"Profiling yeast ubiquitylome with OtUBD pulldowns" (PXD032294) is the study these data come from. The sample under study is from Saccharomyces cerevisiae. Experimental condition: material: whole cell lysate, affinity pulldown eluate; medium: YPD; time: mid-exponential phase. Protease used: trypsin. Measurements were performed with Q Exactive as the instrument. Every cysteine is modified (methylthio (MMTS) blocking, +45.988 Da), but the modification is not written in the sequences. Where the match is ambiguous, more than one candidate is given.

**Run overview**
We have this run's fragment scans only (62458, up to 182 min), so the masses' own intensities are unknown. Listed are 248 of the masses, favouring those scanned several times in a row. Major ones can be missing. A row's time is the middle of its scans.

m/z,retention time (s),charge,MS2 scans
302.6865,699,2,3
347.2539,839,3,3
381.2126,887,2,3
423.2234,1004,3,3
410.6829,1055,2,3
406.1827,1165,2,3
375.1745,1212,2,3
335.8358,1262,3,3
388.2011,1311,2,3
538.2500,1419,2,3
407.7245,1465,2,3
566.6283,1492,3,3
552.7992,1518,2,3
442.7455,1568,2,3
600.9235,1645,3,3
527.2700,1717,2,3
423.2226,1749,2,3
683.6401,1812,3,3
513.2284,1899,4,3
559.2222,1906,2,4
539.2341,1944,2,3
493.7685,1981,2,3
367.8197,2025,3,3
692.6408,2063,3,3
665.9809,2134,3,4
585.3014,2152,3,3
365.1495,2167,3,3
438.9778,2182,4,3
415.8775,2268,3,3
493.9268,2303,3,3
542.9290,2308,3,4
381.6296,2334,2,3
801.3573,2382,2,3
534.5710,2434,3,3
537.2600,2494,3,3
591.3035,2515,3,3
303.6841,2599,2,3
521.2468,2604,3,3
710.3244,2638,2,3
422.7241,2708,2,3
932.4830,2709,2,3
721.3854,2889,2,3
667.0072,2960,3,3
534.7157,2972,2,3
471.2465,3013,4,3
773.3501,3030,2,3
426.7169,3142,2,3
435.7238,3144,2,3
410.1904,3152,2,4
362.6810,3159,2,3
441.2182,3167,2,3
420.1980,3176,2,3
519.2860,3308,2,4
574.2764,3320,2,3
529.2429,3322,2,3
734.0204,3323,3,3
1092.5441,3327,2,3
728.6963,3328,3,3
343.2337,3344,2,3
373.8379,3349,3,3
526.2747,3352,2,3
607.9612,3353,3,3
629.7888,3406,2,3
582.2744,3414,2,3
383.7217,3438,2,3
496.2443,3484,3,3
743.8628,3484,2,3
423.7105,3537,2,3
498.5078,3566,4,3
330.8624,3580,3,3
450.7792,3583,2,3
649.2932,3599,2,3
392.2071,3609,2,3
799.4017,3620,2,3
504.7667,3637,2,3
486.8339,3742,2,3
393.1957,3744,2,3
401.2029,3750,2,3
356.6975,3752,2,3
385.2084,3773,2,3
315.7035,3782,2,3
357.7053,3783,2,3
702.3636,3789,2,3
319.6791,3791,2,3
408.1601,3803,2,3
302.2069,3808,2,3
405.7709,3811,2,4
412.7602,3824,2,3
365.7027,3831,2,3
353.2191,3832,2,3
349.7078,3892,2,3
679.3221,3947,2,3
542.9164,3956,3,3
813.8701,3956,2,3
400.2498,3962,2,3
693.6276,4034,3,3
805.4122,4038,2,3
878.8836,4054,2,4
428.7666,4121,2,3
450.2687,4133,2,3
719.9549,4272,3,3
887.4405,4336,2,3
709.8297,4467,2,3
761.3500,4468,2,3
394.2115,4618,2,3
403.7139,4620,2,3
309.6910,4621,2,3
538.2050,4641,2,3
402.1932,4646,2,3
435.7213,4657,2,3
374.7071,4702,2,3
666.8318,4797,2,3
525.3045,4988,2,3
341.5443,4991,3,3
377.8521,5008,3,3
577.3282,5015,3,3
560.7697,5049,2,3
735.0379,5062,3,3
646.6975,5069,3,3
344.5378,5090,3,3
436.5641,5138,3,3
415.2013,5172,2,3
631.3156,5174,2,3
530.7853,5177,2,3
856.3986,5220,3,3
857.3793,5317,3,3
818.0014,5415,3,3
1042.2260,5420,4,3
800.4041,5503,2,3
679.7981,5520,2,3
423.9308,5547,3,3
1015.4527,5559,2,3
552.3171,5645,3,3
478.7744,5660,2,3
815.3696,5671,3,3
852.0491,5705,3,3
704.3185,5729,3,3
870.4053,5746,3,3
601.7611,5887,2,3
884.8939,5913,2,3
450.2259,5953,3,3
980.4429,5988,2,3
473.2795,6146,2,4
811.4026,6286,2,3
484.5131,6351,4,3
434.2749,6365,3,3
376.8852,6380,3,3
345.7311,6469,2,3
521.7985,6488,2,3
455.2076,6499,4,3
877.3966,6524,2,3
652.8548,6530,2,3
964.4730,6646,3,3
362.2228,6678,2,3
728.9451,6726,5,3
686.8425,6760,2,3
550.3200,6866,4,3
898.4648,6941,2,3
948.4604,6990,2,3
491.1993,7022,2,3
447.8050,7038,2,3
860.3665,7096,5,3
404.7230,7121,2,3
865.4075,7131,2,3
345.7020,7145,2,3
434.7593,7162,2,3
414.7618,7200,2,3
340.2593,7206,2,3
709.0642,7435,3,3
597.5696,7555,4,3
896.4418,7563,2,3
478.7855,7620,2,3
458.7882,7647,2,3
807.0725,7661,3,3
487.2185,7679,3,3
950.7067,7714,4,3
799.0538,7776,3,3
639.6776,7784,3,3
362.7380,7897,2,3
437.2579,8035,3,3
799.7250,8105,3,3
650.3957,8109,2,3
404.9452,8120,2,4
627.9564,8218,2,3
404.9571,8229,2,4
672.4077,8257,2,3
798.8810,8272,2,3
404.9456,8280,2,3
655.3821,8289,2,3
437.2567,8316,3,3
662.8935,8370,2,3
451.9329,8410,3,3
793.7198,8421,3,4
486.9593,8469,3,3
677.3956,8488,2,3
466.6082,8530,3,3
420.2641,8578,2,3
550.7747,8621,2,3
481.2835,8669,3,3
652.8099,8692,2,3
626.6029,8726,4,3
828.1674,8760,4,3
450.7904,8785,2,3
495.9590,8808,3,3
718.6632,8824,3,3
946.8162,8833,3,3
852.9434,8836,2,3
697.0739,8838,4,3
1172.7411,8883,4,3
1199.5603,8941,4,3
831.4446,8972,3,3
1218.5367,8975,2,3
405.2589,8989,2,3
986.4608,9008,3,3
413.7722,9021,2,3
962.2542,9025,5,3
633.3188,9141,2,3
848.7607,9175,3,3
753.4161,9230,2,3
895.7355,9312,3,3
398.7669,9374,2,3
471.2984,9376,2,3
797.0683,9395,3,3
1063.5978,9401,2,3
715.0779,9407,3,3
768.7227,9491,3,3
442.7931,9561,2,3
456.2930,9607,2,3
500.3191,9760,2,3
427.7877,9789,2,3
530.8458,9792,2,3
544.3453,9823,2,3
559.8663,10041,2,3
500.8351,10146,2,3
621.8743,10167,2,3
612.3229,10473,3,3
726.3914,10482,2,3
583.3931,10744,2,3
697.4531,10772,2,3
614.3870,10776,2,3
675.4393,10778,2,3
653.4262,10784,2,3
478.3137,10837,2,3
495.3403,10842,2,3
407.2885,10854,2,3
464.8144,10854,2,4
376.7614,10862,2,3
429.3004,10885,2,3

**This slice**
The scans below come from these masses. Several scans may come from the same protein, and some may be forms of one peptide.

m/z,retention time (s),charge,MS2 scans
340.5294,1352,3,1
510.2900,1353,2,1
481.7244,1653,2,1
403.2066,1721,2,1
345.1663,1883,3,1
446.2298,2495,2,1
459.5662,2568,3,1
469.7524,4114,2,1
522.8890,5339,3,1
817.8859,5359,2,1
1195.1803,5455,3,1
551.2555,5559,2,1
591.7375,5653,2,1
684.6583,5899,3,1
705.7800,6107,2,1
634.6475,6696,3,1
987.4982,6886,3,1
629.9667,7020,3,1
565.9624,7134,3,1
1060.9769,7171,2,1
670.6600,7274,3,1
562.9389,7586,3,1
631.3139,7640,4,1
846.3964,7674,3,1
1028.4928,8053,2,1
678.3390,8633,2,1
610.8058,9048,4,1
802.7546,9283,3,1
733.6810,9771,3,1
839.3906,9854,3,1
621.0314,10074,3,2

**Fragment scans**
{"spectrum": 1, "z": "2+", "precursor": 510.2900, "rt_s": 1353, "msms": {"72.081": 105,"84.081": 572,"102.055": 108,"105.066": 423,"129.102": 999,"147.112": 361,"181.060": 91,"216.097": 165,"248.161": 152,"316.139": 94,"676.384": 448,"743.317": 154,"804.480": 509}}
Top hit: SQKVETVTK
Estimated confidence: confident
Other possibilities: none close
Source protein: Pyruvate carboxylase 1 (PYC1, P11154)
Annotated peaks: 72.081 [imm(V)], 84.081 [imm(K-NH3)], 102.055 [imm(E)], 129.102 [y1-H2O], 147.112 [y1], 216.097 [b2], 248.161 [y2], 676.384 [y6], 804.480 [y7]

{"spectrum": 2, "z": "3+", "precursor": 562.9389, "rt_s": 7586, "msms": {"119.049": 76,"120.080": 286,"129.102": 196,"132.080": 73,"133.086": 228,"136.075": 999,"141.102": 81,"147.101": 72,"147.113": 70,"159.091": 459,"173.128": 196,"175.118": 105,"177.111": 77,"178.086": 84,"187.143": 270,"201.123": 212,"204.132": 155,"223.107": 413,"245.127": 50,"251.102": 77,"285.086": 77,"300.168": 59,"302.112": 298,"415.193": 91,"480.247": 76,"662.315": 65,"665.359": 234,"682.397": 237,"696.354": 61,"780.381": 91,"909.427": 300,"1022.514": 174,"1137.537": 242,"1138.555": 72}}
Top hit: YSIWDIEDGKFEGK
Estimated confidence: confident
Other possibilities: none close
Source protein: Signal peptidase complex subunit 3 (SPC3, Q12133)
Annotated peaks: 120.080 [imm(F)], 129.102 [y1-H2O], 136.075 [imm(Y)], 147.113 [y1], 159.091 [imm(W)], 173.128 [SI-CO internal], 201.123 [SI internal], 204.132 [y2], 223.107 [a2], 251.102 [b2], 300.168 [IW internal], 302.112 [WD internal], 415.193 [IWD internal], 480.247 [y4], 662.315 [y11^2+], 665.359 [y6], 780.381 [y7], 909.427 [y8], 1022.514 [y9], 1137.537 [y10]

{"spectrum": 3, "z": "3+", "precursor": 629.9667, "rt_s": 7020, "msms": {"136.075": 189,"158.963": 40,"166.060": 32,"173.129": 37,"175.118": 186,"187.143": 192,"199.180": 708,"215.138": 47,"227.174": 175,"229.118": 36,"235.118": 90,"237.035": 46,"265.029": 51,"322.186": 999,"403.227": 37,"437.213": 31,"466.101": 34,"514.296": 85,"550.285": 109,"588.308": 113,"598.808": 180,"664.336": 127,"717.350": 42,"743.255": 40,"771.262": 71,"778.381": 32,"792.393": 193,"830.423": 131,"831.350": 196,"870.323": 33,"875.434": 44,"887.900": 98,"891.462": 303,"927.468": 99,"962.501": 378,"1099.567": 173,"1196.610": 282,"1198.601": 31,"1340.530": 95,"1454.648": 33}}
Top hit: ILDCNSPHAVQNLDFR
Estimated confidence: confident
Other possibilities: none close
Source protein: Uncharacterized protein YKL187C (YKL187C, P34231)
Annotated peaks: 175.118 [y1], 199.180 [a2], 227.174 [b2], 229.118 [LD internal], 235.118 [PH internal], 237.035 [DC-CO internal], 265.029 [DC internal], 322.186 [y2], 437.213 [y3], 466.101 [DCNS internal], 550.285 [y9^2+], 598.808 [y10^2+], 664.336 [y5], 792.393 [y6], 831.350 [y14^2+], 887.900 [y15^2+], 891.462 [y7], 962.501 [y8], 1099.567 [y9], 1196.610 [y10]

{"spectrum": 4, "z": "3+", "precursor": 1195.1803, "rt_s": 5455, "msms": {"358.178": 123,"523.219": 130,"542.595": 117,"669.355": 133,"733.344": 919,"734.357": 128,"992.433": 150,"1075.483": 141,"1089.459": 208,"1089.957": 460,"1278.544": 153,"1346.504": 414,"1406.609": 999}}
Top hit: DLEAHPAEESQAQPPAYDEDDEAGADVPLM[+15.9949]DNK
Estimated confidence: possible
Other possibilities: none close
Source protein: Protein SNA3 (SNA3, P14359), if the peptide is right
Annotated peaks: 358.178 [y3-H2O], 523.219 [y4], 669.355 [y6-CH4SO], 733.344 [y6], 734.357 [b7], 992.433 [b9], 1089.459 [y20^2+], 1089.957 [y20^2+ 13C], 1278.544 [b12], 1406.609 [b13]

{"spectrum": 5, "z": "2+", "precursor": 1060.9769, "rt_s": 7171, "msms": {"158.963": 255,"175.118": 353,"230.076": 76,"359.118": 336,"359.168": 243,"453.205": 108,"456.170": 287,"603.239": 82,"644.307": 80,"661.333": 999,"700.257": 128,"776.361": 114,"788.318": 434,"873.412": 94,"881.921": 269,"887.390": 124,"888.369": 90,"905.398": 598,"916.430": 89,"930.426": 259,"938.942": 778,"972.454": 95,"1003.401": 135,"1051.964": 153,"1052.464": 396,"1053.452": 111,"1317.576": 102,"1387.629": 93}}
Top hit: [+42.0106]-SDNPFNASLLDEDSNRER
Estimated confidence: confident
Other possibilities: none close
Source protein: Calcium-transporting ATPase 1 (PMR1, P13586)
Annotated peaks: 175.118 [y1], 230.076 [DN internal], 359.118 [b3], 359.168 [NPF internal], 456.170 [b4], 603.239 [b5], 644.307 [y5-NH3], 661.333 [y5], 700.257 [b6-NH3], 776.361 [y6], 788.318 [b7], 873.412 [y15-NH3^2+], 881.921 [y15^2+], 887.390 [y7-H2O], 888.369 [y7-NH3], 905.398 [y7], 930.426 [y16-NH3^2+], 938.942 [y16^2+], 1003.401 [y8-NH3], 1051.964 [p-H2O^2+], 1052.464 [p-NH3^2+], 1387.629 [y12-NH3]

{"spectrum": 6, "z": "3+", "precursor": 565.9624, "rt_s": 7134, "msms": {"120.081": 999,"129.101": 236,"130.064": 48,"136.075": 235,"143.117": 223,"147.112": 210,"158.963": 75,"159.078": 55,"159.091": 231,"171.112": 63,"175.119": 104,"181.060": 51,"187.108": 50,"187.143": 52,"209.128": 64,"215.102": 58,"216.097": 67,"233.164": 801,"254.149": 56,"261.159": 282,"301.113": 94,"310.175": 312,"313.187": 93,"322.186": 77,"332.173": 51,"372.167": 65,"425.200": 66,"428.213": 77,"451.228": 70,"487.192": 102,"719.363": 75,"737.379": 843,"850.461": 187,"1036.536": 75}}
Top hit: FIVDGQWLPSKDYK
Estimated confidence: confident
Other possibilities: none close
Source protein: Signal transduction protein MDG1 (MDG1, P53885)
Annotated peaks: 120.081 [imm(F)], 129.101 [y1-H2O], 136.075 [imm(Y)], 147.112 [y1], 159.091 [imm(W)], 187.108 [VD-CO internal], 215.102 [VD internal], 233.164 [a2], 261.159 [b2], 301.113 [DGQ internal], 310.175 [y2], 313.187 [PSK internal], 372.167 [GQW internal], 425.200 [y3], 428.213 [PSKD internal], 487.192 [DGQW internal], 719.363 [y6-H2O], 737.379 [y6], 850.461 [y7], 1036.536 [y8]

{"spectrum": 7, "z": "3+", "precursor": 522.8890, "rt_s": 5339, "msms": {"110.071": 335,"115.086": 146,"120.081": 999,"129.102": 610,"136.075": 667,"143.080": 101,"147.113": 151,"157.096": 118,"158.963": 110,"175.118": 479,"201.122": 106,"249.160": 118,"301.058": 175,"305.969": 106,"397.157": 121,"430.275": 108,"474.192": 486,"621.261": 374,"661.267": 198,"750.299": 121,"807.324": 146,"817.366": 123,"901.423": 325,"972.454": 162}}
Top hit: RSDDFEGVYTCTK
Estimated confidence: confident
Other possibilities: none close
Source protein: 5'-AMP-activated protein kinase subunit gamma (SNF4, P12904)
Annotated peaks: 120.081 [imm(F)], 129.102 [y1-H2O], 136.075 [imm(Y)], 147.113 [y1], 157.096 [GV internal], 397.157 [y3], 474.192 [b4], 621.261 [b5], 661.267 [y5], 750.299 [b6], 807.324 [b7], 817.366 [y7]

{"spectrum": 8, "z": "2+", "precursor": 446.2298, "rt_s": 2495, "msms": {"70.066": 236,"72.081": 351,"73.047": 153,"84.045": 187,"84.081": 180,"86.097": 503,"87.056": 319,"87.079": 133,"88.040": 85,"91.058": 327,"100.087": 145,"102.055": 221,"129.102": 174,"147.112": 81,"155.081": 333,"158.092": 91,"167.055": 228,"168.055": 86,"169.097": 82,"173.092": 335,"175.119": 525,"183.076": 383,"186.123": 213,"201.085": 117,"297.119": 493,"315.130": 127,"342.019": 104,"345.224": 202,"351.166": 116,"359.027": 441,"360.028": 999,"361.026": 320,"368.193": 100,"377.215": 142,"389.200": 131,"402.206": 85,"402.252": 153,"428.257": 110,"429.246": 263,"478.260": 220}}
Top hit: unassigned

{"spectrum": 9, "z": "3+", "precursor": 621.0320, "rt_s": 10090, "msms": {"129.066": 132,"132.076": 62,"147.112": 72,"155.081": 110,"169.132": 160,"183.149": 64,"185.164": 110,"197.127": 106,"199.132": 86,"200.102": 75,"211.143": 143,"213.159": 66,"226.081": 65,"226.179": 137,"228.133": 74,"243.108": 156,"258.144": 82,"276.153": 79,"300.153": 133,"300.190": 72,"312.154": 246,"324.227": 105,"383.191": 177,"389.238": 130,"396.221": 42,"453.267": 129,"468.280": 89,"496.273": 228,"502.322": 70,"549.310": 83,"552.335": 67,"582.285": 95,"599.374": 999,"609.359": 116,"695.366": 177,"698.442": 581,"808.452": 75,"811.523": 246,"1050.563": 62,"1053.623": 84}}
Top hit: AGAPVDALINQIVPLLEK
Estimated confidence: confident
Other possibilities: none close
Source protein: 6-phosphogluconate dehydrogenase, decarboxylating 1 (GND1, P38720)
Annotated peaks: 129.066 [b2], 147.112 [y1], 169.132 [PV-CO internal], 183.149 [PL-CO internal], 185.164 [IV-CO internal], 197.127 [PV internal], 200.102 [b3], 211.143 [PL internal], 213.159 [IV internal], 228.133 [IN internal], 243.108 [NQ internal], 258.144 [y2-H2O], 276.153 [y2], 300.153 [DAL internal], 300.190 [y5^2+], 312.154 [PVD internal], 324.227 [PLL internal], 383.191 [APVD internal], 389.238 [y3], 396.221 [b5], 453.267 [PLLE internal], 496.273 [PVDAL internal], 502.322 [y4], 582.285 [b7], 599.374 [y5], 609.359 [PVDALI internal], 695.366 [b8], 698.442 [y6], 808.452 [b9], 811.523 [y7], 1050.563 [b11], 1053.623 [y9]

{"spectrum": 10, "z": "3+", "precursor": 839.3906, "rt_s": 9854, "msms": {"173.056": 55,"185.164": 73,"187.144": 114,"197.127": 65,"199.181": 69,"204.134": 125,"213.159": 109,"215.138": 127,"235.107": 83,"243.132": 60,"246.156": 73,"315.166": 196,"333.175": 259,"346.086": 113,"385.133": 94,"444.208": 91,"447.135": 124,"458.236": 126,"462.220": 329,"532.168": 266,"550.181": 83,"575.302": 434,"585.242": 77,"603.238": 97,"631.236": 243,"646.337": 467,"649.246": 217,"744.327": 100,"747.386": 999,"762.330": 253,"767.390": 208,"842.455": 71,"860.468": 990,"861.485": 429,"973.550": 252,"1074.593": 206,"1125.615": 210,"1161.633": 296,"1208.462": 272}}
Top hit: EASDM[+15.9949]VLTDDDFSTILTAIEEGK
Estimated confidence: confident
Other possibilities: none close
Source protein: Calcium-transporting ATPase 1 (PMR1, P13586)
Annotated peaks: 185.164 [VL-CO internal], 187.144 [LT-CO internal], 197.127 [LT-H2O internal], 204.134 [y2], 213.159 [VL internal], 215.138 [LT internal], 235.107 [FS internal], 243.132 [IE internal], 315.166 [y3-H2O], 333.175 [y3], 346.086 [DDD internal], 385.133 [b4-H2O], 444.208 [y4-H2O], 447.135 [TDDD internal], 462.220 [y4], 532.168 [b5-H2O], 550.181 [b5], 575.302 [y5], 631.236 [b6-H2O], 646.337 [y6], 649.246 [b6], 744.327 [b7-H2O], 747.386 [y7], 762.330 [b7], 842.455 [y8-H2O], 860.468 [y8], 973.550 [y9], 1074.593 [y10], 1161.633 [y11], 1208.462 [b11]

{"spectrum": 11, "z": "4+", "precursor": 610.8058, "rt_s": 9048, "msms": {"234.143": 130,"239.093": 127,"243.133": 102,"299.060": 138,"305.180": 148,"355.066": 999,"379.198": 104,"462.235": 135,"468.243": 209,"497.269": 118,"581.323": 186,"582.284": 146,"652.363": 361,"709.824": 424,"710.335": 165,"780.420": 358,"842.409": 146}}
Top hit: DAVKDREQFVDDLEQALYASK
Estimated confidence: probable
Other possibilities: none close
Source protein: 6-phosphogluconate dehydrogenase, decarboxylating 1 (GND1, P38720)
Annotated peaks: 234.143 [y2], 243.133 [LE internal], 305.180 [y3], 468.243 [y4], 581.323 [y5], 652.363 [y6], 709.824 [b12^2+], 780.420 [y7]

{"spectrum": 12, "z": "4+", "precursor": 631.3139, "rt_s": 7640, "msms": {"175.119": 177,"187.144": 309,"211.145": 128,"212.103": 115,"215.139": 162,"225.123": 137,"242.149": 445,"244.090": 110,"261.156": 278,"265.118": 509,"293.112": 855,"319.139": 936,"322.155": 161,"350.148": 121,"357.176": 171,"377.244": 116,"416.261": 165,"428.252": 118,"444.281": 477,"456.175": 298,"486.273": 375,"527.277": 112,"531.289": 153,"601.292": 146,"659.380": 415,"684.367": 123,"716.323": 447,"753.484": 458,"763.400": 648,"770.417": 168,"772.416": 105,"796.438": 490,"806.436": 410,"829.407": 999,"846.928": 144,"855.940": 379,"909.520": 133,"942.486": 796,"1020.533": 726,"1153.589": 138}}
Top hit: GIYEYWGQGTTLDELHKDIQR
Estimated confidence: confident
Other possibilities: none close
Source protein: tRNA (guanine(10)-N(2))-methyltransferase (TRM11, Q12463)
Annotated peaks: 175.119 [y1], 357.176 [DIQ internal], 416.261 [y3], 456.175 [YEY internal], 531.289 [y4], 659.380 [y5], 684.367 [y11^2+], 763.400 [y13^2+], 796.438 [y6], 846.928 [y15-H2O^2+], 855.940 [y15^2+], 909.520 [y7], 1153.589 [y9]

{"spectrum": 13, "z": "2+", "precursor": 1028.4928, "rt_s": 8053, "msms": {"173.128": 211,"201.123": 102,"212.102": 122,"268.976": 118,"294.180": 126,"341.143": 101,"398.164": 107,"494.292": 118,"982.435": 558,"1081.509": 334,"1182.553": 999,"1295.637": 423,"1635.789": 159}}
Top hit: SLYGPNEITVEDDESLFK
Estimated confidence: probable
Other possibilities: none close
Source protein: Calcium-transporting ATPase 1 (PMR1, P13586)
Annotated peaks: 173.128 [a2], 201.123 [b2], 212.102 [PN internal], 294.180 [y2], 341.143 [PNE internal], 398.164 [GPNE internal], 494.292 [y4], 982.435 [y8], 1081.509 [y9], 1182.553 [y10], 1295.637 [y11]

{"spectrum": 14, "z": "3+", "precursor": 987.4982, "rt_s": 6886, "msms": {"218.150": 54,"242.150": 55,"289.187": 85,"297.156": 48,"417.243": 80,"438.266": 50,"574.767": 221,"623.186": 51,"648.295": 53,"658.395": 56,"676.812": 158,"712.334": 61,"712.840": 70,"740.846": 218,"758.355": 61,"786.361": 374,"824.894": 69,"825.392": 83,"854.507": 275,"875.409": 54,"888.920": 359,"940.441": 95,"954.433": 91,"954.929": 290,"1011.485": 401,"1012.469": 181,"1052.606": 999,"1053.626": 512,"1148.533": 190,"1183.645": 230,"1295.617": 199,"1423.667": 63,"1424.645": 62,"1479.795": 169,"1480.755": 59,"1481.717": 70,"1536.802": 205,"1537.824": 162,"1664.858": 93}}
Top hit: [+43.0058]-SLEREEPQHFGAGPAQMPTPVLQQAAK
Estimated confidence: unlikely
Other possibilities: none close
Source protein: Phosphoserine aminotransferase (SER1, P33330), if the peptide is right
Annotated peaks: 218.150 [y2], 242.150 [LQ internal], 289.187 [y3], 297.156 [PAQ internal], 417.243 [y4], 438.266 [PVLQ internal], 658.395 [y6], 712.840 [b12^2+], 825.392 [b15^2+], 854.507 [y8], 954.929 [b17^2+], 1012.469 [b8], 1052.606 [y10], 1183.645 [y11], 1424.645 [b12], 1479.795 [y14], 1536.802 [y15], 1664.858 [y17]

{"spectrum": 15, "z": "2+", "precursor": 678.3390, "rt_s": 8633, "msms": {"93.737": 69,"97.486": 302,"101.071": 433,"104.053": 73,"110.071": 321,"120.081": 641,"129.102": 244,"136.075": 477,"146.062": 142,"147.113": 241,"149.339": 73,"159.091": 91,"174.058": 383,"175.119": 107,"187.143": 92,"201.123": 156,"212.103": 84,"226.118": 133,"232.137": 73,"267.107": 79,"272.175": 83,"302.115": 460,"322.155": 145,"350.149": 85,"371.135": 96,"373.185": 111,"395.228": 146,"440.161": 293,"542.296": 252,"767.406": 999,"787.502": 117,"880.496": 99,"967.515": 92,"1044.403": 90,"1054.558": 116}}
Top hit: [+42.0106]-MQSSLPQFTFK
Estimated confidence: confident
Other possibilities: none close
Source protein: Signal transduction protein MDG1 (MDG1, P53885)
Annotated peaks: 101.071 [imm(Q)], 104.053 [imm(M)], 120.081 [imm(F)], 129.102 [y1-H2O], 146.062 [a1], 147.113 [y1], 174.058 [b1], 201.123 [SL internal], 226.118 [PQ internal], 302.115 [b2], 371.135 [b3-H2O], 373.185 [PQF internal], 395.228 [y3], 542.296 [y4], 767.406 [y6], 880.496 [y7], 967.515 [y8], 1054.558 [y9]

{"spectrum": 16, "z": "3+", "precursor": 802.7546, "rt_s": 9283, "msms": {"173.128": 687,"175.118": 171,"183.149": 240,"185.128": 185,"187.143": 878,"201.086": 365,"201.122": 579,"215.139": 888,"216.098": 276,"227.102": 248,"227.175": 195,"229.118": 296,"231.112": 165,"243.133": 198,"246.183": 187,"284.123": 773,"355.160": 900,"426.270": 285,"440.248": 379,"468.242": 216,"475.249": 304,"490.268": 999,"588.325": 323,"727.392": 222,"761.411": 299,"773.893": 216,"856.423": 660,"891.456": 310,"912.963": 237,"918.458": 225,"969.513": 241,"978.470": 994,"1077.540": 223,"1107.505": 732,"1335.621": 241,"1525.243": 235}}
Top hit: GPEAIILTGTFDDWKGTLPM[+15.9949]VK as its M+1 isotope
Estimated confidence: probable
Other possibilities: none close
Source protein: Signal transduction protein MDG1 (MDG1, P53885)
Annotated peaks: 246.183 [y2], 284.123 [b3], 355.160 [b4], 426.270 [y4-CH4SO], 440.248 [a5], 468.242 [b5], 490.268 [y4], 761.411 [y7], 856.423 [y15^2+], 912.963 [y16^2+], 969.513 [y17^2+]

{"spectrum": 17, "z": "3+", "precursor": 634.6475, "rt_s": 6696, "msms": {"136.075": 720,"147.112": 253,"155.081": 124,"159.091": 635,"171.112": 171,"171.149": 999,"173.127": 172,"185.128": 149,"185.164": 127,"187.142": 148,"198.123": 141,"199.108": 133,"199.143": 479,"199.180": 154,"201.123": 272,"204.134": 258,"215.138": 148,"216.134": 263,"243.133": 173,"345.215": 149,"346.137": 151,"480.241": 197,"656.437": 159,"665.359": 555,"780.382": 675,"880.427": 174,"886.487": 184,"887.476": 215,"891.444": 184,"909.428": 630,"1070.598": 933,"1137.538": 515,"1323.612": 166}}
Compared with scan 2, this peptide measures about 215.13 Da heavier. Recurring here: scan 2's y1, y2, y4, y6, y7, y8 and y10.
Top hit: SKYSIWDIEDGKFEGK
Estimated confidence: confident
Other possibilities: none close
Source protein: Signal peptidase complex subunit 3 (SPC3, Q12133)
Annotated peaks: 136.075 [imm(Y)], 147.112 [y1], 159.091 [imm(W)], 173.127 [SI-CO internal], 198.123 [b2-H2O], 199.108 [b2-NH3], 201.123 [SI internal], 204.134 [y2], 215.138 [IE-CO internal], 216.134 [b2], 243.133 [IE internal], 480.241 [y4], 665.359 [y6], 780.382 [y7], 909.428 [y8], 1137.538 [y10], 1323.612 [y11]

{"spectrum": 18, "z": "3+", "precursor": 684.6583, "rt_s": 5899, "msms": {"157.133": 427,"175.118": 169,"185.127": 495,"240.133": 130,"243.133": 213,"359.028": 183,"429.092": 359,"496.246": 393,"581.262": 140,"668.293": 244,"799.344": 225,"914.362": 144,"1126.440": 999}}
Top hit: IALEIEKEPDDMGDGYTR
Estimated confidence: probable
Other possibilities: none close
Source protein: SNF1 protein kinase subunit beta-3 (GAL83, Q04739)
Annotated peaks: 157.133 [a2], 175.118 [y1], 185.127 [b2], 243.133 [LE internal], 496.246 [y4], 668.293 [y6], 799.344 [y7], 914.362 [y8], 1126.440 [y10]

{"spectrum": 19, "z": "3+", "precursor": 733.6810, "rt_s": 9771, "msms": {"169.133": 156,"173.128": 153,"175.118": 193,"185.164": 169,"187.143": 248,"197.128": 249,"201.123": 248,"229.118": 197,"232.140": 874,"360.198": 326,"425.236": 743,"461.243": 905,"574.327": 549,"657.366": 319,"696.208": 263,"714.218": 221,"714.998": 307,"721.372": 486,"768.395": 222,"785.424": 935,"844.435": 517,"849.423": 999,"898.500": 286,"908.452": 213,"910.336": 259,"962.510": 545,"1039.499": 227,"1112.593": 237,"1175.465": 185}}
Top hit: SCQM[+15.9949]TTPVIDVIQM[+15.9949]LTQGR
Estimated confidence: confident
Other possibilities: none close
Source protein: 5'-AMP-activated protein kinase subunit gamma (SNF4, P12904)
Annotated peaks: 169.133 [PV-CO internal], 175.118 [y1], 197.128 [PV internal], 201.123 [ID-CO internal], 229.118 [ID internal], 232.140 [y2], 360.198 [y3], 425.236 [PVID internal], 461.243 [y4], 574.327 [y5], 657.366 [y6-CH4SO], 696.208 [b6-H2O], 714.218 [b6], 721.372 [y6], 785.424 [y14-NH3^2+], 849.423 [y7], 898.500 [y8-CH4SO], 910.336 [b8], 962.510 [y8], 1112.593 [y10-CH4SO]

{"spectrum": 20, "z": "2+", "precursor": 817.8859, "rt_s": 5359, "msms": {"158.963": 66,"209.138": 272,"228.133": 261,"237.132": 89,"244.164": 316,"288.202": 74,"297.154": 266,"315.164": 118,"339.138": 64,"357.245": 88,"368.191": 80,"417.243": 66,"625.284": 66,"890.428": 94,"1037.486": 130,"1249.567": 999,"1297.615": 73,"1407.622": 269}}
Top hit: INSAPDFTQEDELR
Estimated confidence: confident
Other possibilities: none close
Source protein: ISWI chromatin-remodeling complex ATPase ISW2 (ISW2, Q08773)
Annotated peaks: 228.133 [b2], 288.202 [y2], 297.154 [b3-H2O], 315.164 [b3], 368.191 [b4-H2O], 417.243 [y3], 625.284 [y10^2+], 1037.486 [y8], 1249.567 [y10], 1407.622 [y12]

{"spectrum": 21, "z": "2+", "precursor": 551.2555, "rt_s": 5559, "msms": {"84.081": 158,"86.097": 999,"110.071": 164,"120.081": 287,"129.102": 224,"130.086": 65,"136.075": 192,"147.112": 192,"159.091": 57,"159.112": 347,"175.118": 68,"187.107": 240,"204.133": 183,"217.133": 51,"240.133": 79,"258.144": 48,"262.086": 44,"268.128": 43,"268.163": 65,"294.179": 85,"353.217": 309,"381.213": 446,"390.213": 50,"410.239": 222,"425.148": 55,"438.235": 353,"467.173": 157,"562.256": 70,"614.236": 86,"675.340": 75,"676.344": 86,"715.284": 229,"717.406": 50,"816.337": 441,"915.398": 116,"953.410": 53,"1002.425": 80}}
Top hit: VSVTTFNCGK
Estimated confidence: confident
Other possibilities: none close
Source protein: Phosphatidylinositol 4,5-bisphosphate 5-phosphatase INP54 (INP54, Q08227)
Annotated peaks: 84.081 [imm(K-NH3)], 120.081 [imm(F)], 129.102 [y1-H2O], 130.086 [y1-NH3], 147.112 [y1], 159.112 [a2], 187.107 [b2], 204.133 [y2], 268.163 [b3-H2O], 467.173 [y4], 614.236 [y5], 715.284 [y6], 816.337 [y7], 915.398 [y8], 1002.425 [y9]

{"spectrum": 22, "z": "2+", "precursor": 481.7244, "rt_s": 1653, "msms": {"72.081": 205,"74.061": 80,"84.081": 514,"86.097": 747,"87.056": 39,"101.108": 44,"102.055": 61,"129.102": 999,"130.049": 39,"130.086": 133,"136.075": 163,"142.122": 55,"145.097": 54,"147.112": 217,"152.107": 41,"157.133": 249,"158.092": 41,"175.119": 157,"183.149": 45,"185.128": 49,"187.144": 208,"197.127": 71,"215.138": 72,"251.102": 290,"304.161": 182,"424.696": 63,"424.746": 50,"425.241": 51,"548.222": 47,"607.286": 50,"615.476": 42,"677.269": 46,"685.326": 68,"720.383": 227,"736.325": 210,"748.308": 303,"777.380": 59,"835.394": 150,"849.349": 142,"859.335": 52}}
Top hit: LTAEEDER
Estimated confidence: confident
Other possibilities: none close
Source protein: Epsin-1 (ENT1, Q12518)
Annotated peaks: 74.061 [imm(T)], 86.097 [imm(L/I)], 102.055 [imm(E)], 158.092 [y1-NH3], 175.119 [y1], 187.144 [a2], 197.127 [b2-H2O], 215.138 [b2], 304.161 [y2], 548.222 [y4], 677.269 [y5], 748.308 [y6], 849.349 [y7]

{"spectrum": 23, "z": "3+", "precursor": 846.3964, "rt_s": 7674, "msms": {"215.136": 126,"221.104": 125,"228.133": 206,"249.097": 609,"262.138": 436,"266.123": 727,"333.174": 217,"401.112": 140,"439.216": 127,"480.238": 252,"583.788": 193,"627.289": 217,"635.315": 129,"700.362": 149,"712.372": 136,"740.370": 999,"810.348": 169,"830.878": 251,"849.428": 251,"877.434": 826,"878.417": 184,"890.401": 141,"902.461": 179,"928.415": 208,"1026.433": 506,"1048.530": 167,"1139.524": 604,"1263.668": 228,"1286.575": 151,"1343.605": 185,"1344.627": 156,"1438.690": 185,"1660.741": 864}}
Top hit: HQVDFIHPGYGFLSENSEFADK
Estimated confidence: confident
Other possibilities: none close
Source protein: Pyruvate carboxylase 1 (PYC1, P11154)
Annotated peaks: 228.133 [QV internal], 249.097 [b2-NH3], 262.138 [y2], 266.123 [b2], 333.174 [y3], 439.216 [b7^2+], 480.238 [y4], 627.289 [b5], 635.315 [PGYGFL internal], 712.372 [a6], 740.370 [b6], 810.348 [y7], 830.878 [y15^2+], 849.428 [a7], 877.434 [b7], 890.401 [y16-H2O^2+], 1026.433 [y9], 1139.524 [y10], 1286.575 [y11], 1343.605 [y12], 1660.741 [y15]

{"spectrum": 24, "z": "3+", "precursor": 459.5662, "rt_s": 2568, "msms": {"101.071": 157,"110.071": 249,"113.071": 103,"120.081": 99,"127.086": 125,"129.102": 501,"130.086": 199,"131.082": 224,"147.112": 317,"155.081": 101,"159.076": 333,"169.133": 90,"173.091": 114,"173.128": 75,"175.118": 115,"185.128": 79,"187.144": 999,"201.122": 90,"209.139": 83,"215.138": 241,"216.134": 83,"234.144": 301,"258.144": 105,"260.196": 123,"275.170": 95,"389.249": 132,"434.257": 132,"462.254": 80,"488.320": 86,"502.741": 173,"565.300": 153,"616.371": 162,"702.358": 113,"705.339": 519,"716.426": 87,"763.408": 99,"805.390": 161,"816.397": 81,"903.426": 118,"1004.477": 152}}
Top hit: TGTLTSNHMTVSK
Estimated confidence: confident
Other possibilities: none close
Source protein: Calcium-transporting ATPase 1 (PMR1, P13586)
Annotated peaks: 110.071 [imm(H)], 129.102 [y1-H2O], 130.086 [y1-NH3], 131.082 [a2], 147.112 [y1], 159.076 [b2], 216.134 [y2-H2O], 234.144 [y2], 434.257 [y4], 502.741 [y9^2+], 565.300 [y5], 702.358 [y6], 816.397 [y7], 903.426 [y8], 1004.477 [y9]

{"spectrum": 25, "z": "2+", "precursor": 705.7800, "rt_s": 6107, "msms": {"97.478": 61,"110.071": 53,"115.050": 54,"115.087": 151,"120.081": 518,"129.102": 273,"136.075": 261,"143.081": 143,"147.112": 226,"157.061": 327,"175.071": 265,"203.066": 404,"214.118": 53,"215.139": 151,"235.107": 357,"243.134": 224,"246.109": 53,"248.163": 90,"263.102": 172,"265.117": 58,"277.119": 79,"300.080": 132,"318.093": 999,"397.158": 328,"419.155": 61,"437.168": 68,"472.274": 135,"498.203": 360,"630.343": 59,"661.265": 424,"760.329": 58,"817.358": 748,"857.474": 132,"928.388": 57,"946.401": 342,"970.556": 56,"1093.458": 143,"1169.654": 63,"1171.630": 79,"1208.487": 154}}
Relative to scan 7, the neutral mass is about 156.10 Da lighter. The peaks in common include scan 7's y1, y3, y5 and y7. Shifted by that mass: that scan's b4 to 318.093 (b3 here).
Top hit: SDDFEGVYTCTK
Estimated confidence: confident
Other possibilities: none close
Source protein: 5'-AMP-activated protein kinase subunit gamma (SNF4, P12904)
Annotated peaks: 120.081 [imm(F)], 129.102 [y1-H2O], 136.075 [imm(Y)], 147.112 [y1], 175.071 [a2], 203.066 [b2], 235.107 [DF-CO internal], 248.163 [y2], 263.102 [DF internal], 265.117 [YT internal], 277.119 [FE internal], 300.080 [b3-H2O], 318.093 [b3], 397.158 [y3], 498.203 [y4], 661.265 [y5], 760.329 [y6], 817.358 [y7], 928.388 [y8-H2O], 946.401 [y8], 1093.458 [y9], 1208.487 [y10]

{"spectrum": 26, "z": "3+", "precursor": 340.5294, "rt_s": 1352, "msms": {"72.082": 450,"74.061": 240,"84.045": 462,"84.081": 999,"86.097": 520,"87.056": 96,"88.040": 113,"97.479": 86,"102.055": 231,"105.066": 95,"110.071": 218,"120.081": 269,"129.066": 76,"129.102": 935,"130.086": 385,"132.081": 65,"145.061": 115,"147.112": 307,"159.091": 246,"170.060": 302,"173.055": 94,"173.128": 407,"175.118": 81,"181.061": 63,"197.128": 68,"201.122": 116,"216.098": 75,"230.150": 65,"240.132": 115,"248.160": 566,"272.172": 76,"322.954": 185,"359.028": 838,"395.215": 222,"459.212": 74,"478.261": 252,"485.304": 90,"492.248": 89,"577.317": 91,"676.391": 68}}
The same neutral mass as scan 1, at another charge and at about the same time. The peaks in common include scan 1's b2, y1, y2 and y6.
Top hit: SQKVETVTK
Estimated confidence: confident
Other possibilities: none close
Source protein: Pyruvate carboxylase 1 (PYC1, P11154)
Annotated peaks: 72.082 [imm(V)], 74.061 [y1^2+], 84.045 [imm(E-H2O)], 84.081 [imm(K-NH3)], 102.055 [imm(E)], 129.102 [y1-H2O], 130.086 [y1-NH3], 147.112 [y1], 216.098 [b2], 230.150 [y2-H2O], 248.160 [y2], 577.317 [y5], 676.391 [y6]

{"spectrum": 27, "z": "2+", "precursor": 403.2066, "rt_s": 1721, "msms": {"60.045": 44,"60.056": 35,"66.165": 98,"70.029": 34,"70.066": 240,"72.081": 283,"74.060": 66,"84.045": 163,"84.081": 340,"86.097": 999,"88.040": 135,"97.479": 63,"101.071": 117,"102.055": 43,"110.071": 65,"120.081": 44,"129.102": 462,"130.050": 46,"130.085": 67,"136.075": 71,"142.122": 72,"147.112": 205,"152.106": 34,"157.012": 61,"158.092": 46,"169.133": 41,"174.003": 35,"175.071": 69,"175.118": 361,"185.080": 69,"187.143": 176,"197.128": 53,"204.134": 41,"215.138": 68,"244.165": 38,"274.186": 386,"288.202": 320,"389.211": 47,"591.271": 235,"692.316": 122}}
Top hit: LTSDDVR
Estimated confidence: confident
Other possibilities: none close
Source protein: Pyruvate carboxylase 1 (PYC1, P11154)
Annotated peaks: 60.045 [imm(S)], 72.081 [imm(V)], 74.060 [imm(T)], 86.097 [imm(L/I)], 88.040 [imm(D)], 158.092 [y1-NH3], 175.118 [y1], 187.143 [a2], 197.128 [b2-H2O], 215.138 [b2], 274.186 [y2], 389.211 [y3], 591.271 [y5], 692.316 [y6]

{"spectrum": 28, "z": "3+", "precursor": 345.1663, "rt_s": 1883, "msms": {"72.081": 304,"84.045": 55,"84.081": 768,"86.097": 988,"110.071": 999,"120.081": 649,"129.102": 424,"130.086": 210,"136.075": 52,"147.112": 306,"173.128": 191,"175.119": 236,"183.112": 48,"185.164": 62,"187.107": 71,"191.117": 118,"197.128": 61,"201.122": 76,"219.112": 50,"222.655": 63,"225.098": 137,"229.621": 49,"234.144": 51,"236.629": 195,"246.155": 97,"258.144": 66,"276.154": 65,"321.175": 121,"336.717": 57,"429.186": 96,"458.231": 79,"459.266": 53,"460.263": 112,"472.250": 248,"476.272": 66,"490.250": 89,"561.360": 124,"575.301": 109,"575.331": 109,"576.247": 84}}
Top hit: HSGFFHSSK
Estimated confidence: confident
Other possibilities: none close
Source protein: Serine/threonine-protein kinase YPK1 (YPK1, P12688)
Annotated peaks: 84.081 [imm(K-NH3)], 110.071 [imm(H)], 120.081 [imm(F)], 129.102 [y1-H2O], 130.086 [y1-NH3], 147.112 [y1], 225.098 [b2], 229.621 [y4^2+], 234.144 [y2], 321.175 [y3], 429.186 [b4], 458.231 [y4]

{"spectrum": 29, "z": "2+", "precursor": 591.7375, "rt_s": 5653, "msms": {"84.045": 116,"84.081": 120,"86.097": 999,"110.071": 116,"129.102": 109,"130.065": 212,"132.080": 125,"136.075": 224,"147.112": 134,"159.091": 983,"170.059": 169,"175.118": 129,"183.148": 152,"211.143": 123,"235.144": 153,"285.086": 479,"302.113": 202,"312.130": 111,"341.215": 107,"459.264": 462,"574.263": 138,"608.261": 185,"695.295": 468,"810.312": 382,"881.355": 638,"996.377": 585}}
Top hit: WDADSCGGGLR
Estimated confidence: confident
Other possibilities: none close
Source protein: Mannan endo-1,6-alpha-mannosidase DCW1 (DCW1, P36091)
Annotated peaks: 86.097 [imm(L/I)], 159.091 [imm(W)], 175.118 [y1], 302.113 [b2], 459.264 [y5], 608.261 [y6], 695.295 [y7], 810.312 [y8], 881.355 [y9], 996.377 [y10]

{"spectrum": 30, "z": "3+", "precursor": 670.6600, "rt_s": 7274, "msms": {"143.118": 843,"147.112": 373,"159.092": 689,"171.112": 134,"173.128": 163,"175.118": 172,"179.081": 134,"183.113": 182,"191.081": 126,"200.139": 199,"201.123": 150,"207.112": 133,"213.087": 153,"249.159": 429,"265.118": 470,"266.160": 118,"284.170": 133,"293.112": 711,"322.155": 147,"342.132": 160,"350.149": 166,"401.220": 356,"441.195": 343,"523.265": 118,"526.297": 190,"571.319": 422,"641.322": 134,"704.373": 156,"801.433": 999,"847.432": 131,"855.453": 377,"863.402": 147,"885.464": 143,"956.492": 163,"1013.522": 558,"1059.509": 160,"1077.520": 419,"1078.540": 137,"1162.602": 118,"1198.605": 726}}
Compared with scan 12, this peptide measures about 512.27 Da lighter. Moved by the same mass: that scan's y5 to 147.112 (y1 here), y6 to 284.170 (y2 here), y9 to 641.322 (y5 here).
Top hit: GIYEYWGQGTTLDELHK
Estimated confidence: confident
Other possibilities: none close
Source protein: tRNA (guanine(10)-N(2))-methyltransferase (TRM11, Q12463)
Annotated peaks: 143.118 [a2], 147.112 [y1], 159.092 [imm(W)], 171.112 [b2], 266.160 [y2-H2O], 284.170 [y2], 526.297 [y4], 641.322 [y5], 855.453 [y7], 956.492 [y8], 1013.522 [y9], 1198.605 [y11]

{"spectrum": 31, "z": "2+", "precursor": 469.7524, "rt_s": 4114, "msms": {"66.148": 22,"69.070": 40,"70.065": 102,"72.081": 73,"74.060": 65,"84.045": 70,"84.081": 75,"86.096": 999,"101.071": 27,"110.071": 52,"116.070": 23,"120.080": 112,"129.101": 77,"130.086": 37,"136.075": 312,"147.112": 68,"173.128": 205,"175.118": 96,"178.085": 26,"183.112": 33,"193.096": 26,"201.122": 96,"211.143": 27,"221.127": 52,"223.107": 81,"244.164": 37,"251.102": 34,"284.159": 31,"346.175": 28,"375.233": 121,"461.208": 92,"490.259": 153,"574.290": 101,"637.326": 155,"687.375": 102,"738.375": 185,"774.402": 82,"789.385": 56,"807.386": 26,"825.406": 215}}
Top hit: ISTFDVTR
Estimated confidence: confident
Other possibilities: none close
Source protein: Serine/threonine-protein kinase YPK1 (YPK1, P12688) (or a close relative)
Annotated peaks: 72.081 [imm(V)], 74.060 [imm(T)], 86.096 [imm(L/I)], 120.080 [imm(F)], 173.128 [a2], 175.118 [y1], 183.112 [b2-H2O], 201.122 [b2], 284.159 [b3-H2O], 375.233 [y3], 490.259 [y4], 637.326 [y5], 738.375 [y6], 825.406 [y7]

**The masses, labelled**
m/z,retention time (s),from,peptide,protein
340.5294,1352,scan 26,SQKVETVTK,PYC1
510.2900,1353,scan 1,SQKVETVTK,PYC1
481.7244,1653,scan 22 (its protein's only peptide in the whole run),LTAEEDER,ENT1 (rests on one peptide)
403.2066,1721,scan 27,LTSDDVR,PYC1
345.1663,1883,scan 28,HSGFFHSSK,YPK1
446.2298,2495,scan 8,unlabelled,-
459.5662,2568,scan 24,TGTLTSNHMTVSK,PMR1
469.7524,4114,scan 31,ISTFDVTR,YPK1 (or a close relative)
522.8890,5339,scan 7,RSDDFEGVYTCTK,SNF4
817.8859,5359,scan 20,INSAPDFTQEDELR,ISW2
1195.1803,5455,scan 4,DLEAHPAEESQAQPPAYDEDDEAGADVPLM[+15.9949]DNK (uncertain),"SNA3, if the peptide is right"
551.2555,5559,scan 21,VSVTTFNCGK,INP54
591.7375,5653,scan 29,WDADSCGGGLR,DCW1
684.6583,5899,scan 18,IALEIEKEPDDMGDGYTR,GAL83
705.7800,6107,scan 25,SDDFEGVYTCTK,SNF4
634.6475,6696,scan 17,SKYSIWDIEDGKFEGK,SPC3
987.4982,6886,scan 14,[+43.0058]-SLEREEPQHFGAGPAQMPTPVLQQAAK (only a guess),"SER1, if the peptide is right"
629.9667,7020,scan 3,ILDCNSPHAVQNLDFR,YKL187C
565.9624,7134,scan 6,FIVDGQWLPSKDYK,MDG1
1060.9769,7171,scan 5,[+42.0106]-SDNPFNASLLDEDSNRER,PMR1
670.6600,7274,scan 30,GIYEYWGQGTTLDELHK,TRM11
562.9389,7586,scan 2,YSIWDIEDGKFEGK,SPC3
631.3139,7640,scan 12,GIYEYWGQGTTLDELHKDIQR,TRM11
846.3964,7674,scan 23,HQVDFIHPGYGFLSENSEFADK,PYC1
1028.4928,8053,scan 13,SLYGPNEITVEDDESLFK,PMR1
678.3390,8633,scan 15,[+42.0106]-MQSSLPQFTFK,MDG1
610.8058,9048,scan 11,DAVKDREQFVDDLEQALYASK,GND1
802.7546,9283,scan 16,GPEAIILTGTFDDWKGTLPM[+15.9949]VK as its M+1 isotope,MDG1
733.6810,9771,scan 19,SCQM[+15.9949]TTPVIDVIQM[+15.9949]LTQGR,SNF4
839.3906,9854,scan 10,EASDM[+15.9949]VLTDDDFSTILTAIEEGK,PMR1
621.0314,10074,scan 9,AGAPVDALINQIVPLLEK,GND1

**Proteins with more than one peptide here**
- Scans 1, 23, 26 and 27: 3 peptides of Pyruvate carboxylase 1 (PYC1, P11154). These scans cover residues 93-114, 916-922 and 1084-1092 of its 1178 residues.
- Scans 2 and 17: 2 peptides of Signal peptidase complex subunit 3 (SPC3, Q12133). These scans cover residues 133-148 of its 184 residues.
- Scans 5, 10, 13 and 24: 4 peptides of Calcium-transporting ATPase 1 (PMR1, P13586). These scans cover residues 2-19, 69-86, 373-385 and 707-729 of its 950 residues.
- Scans 6, 15 and 16: 3 peptides of Signal transduction protein MDG1 (MDG1, P53885). These scans cover residues 1-11, 15-36 and 61-74 of its 366 residues.
- Scans 7, 19 and 25: 3 peptides of 5'-AMP-activated protein kinase subunit gamma (SNF4, P12904). These scans cover residues 201-219 and 264-276 of its 322 residues.
- Scans 9 and 11: 2 peptides of 6-phosphogluconate dehydrogenase, decarboxylating 1 (GND1, P38720). These scans cover residues 76-93 and 310-330 of its 489 residues.
- Scans 12 and 30: 2 peptides of tRNA (guanine(10)-N(2))-methyltransferase (TRM11, Q12463). These scans cover residues 65-85 of its 433 residues.
- Scans 28 and 31: 2 peptides of Serine/threonine-protein kinase YPK1 (YPK1, P12688). These scans cover residues 21-29 and 238-245 of its 680 residues. 1 of the peptides could also come from a close relative.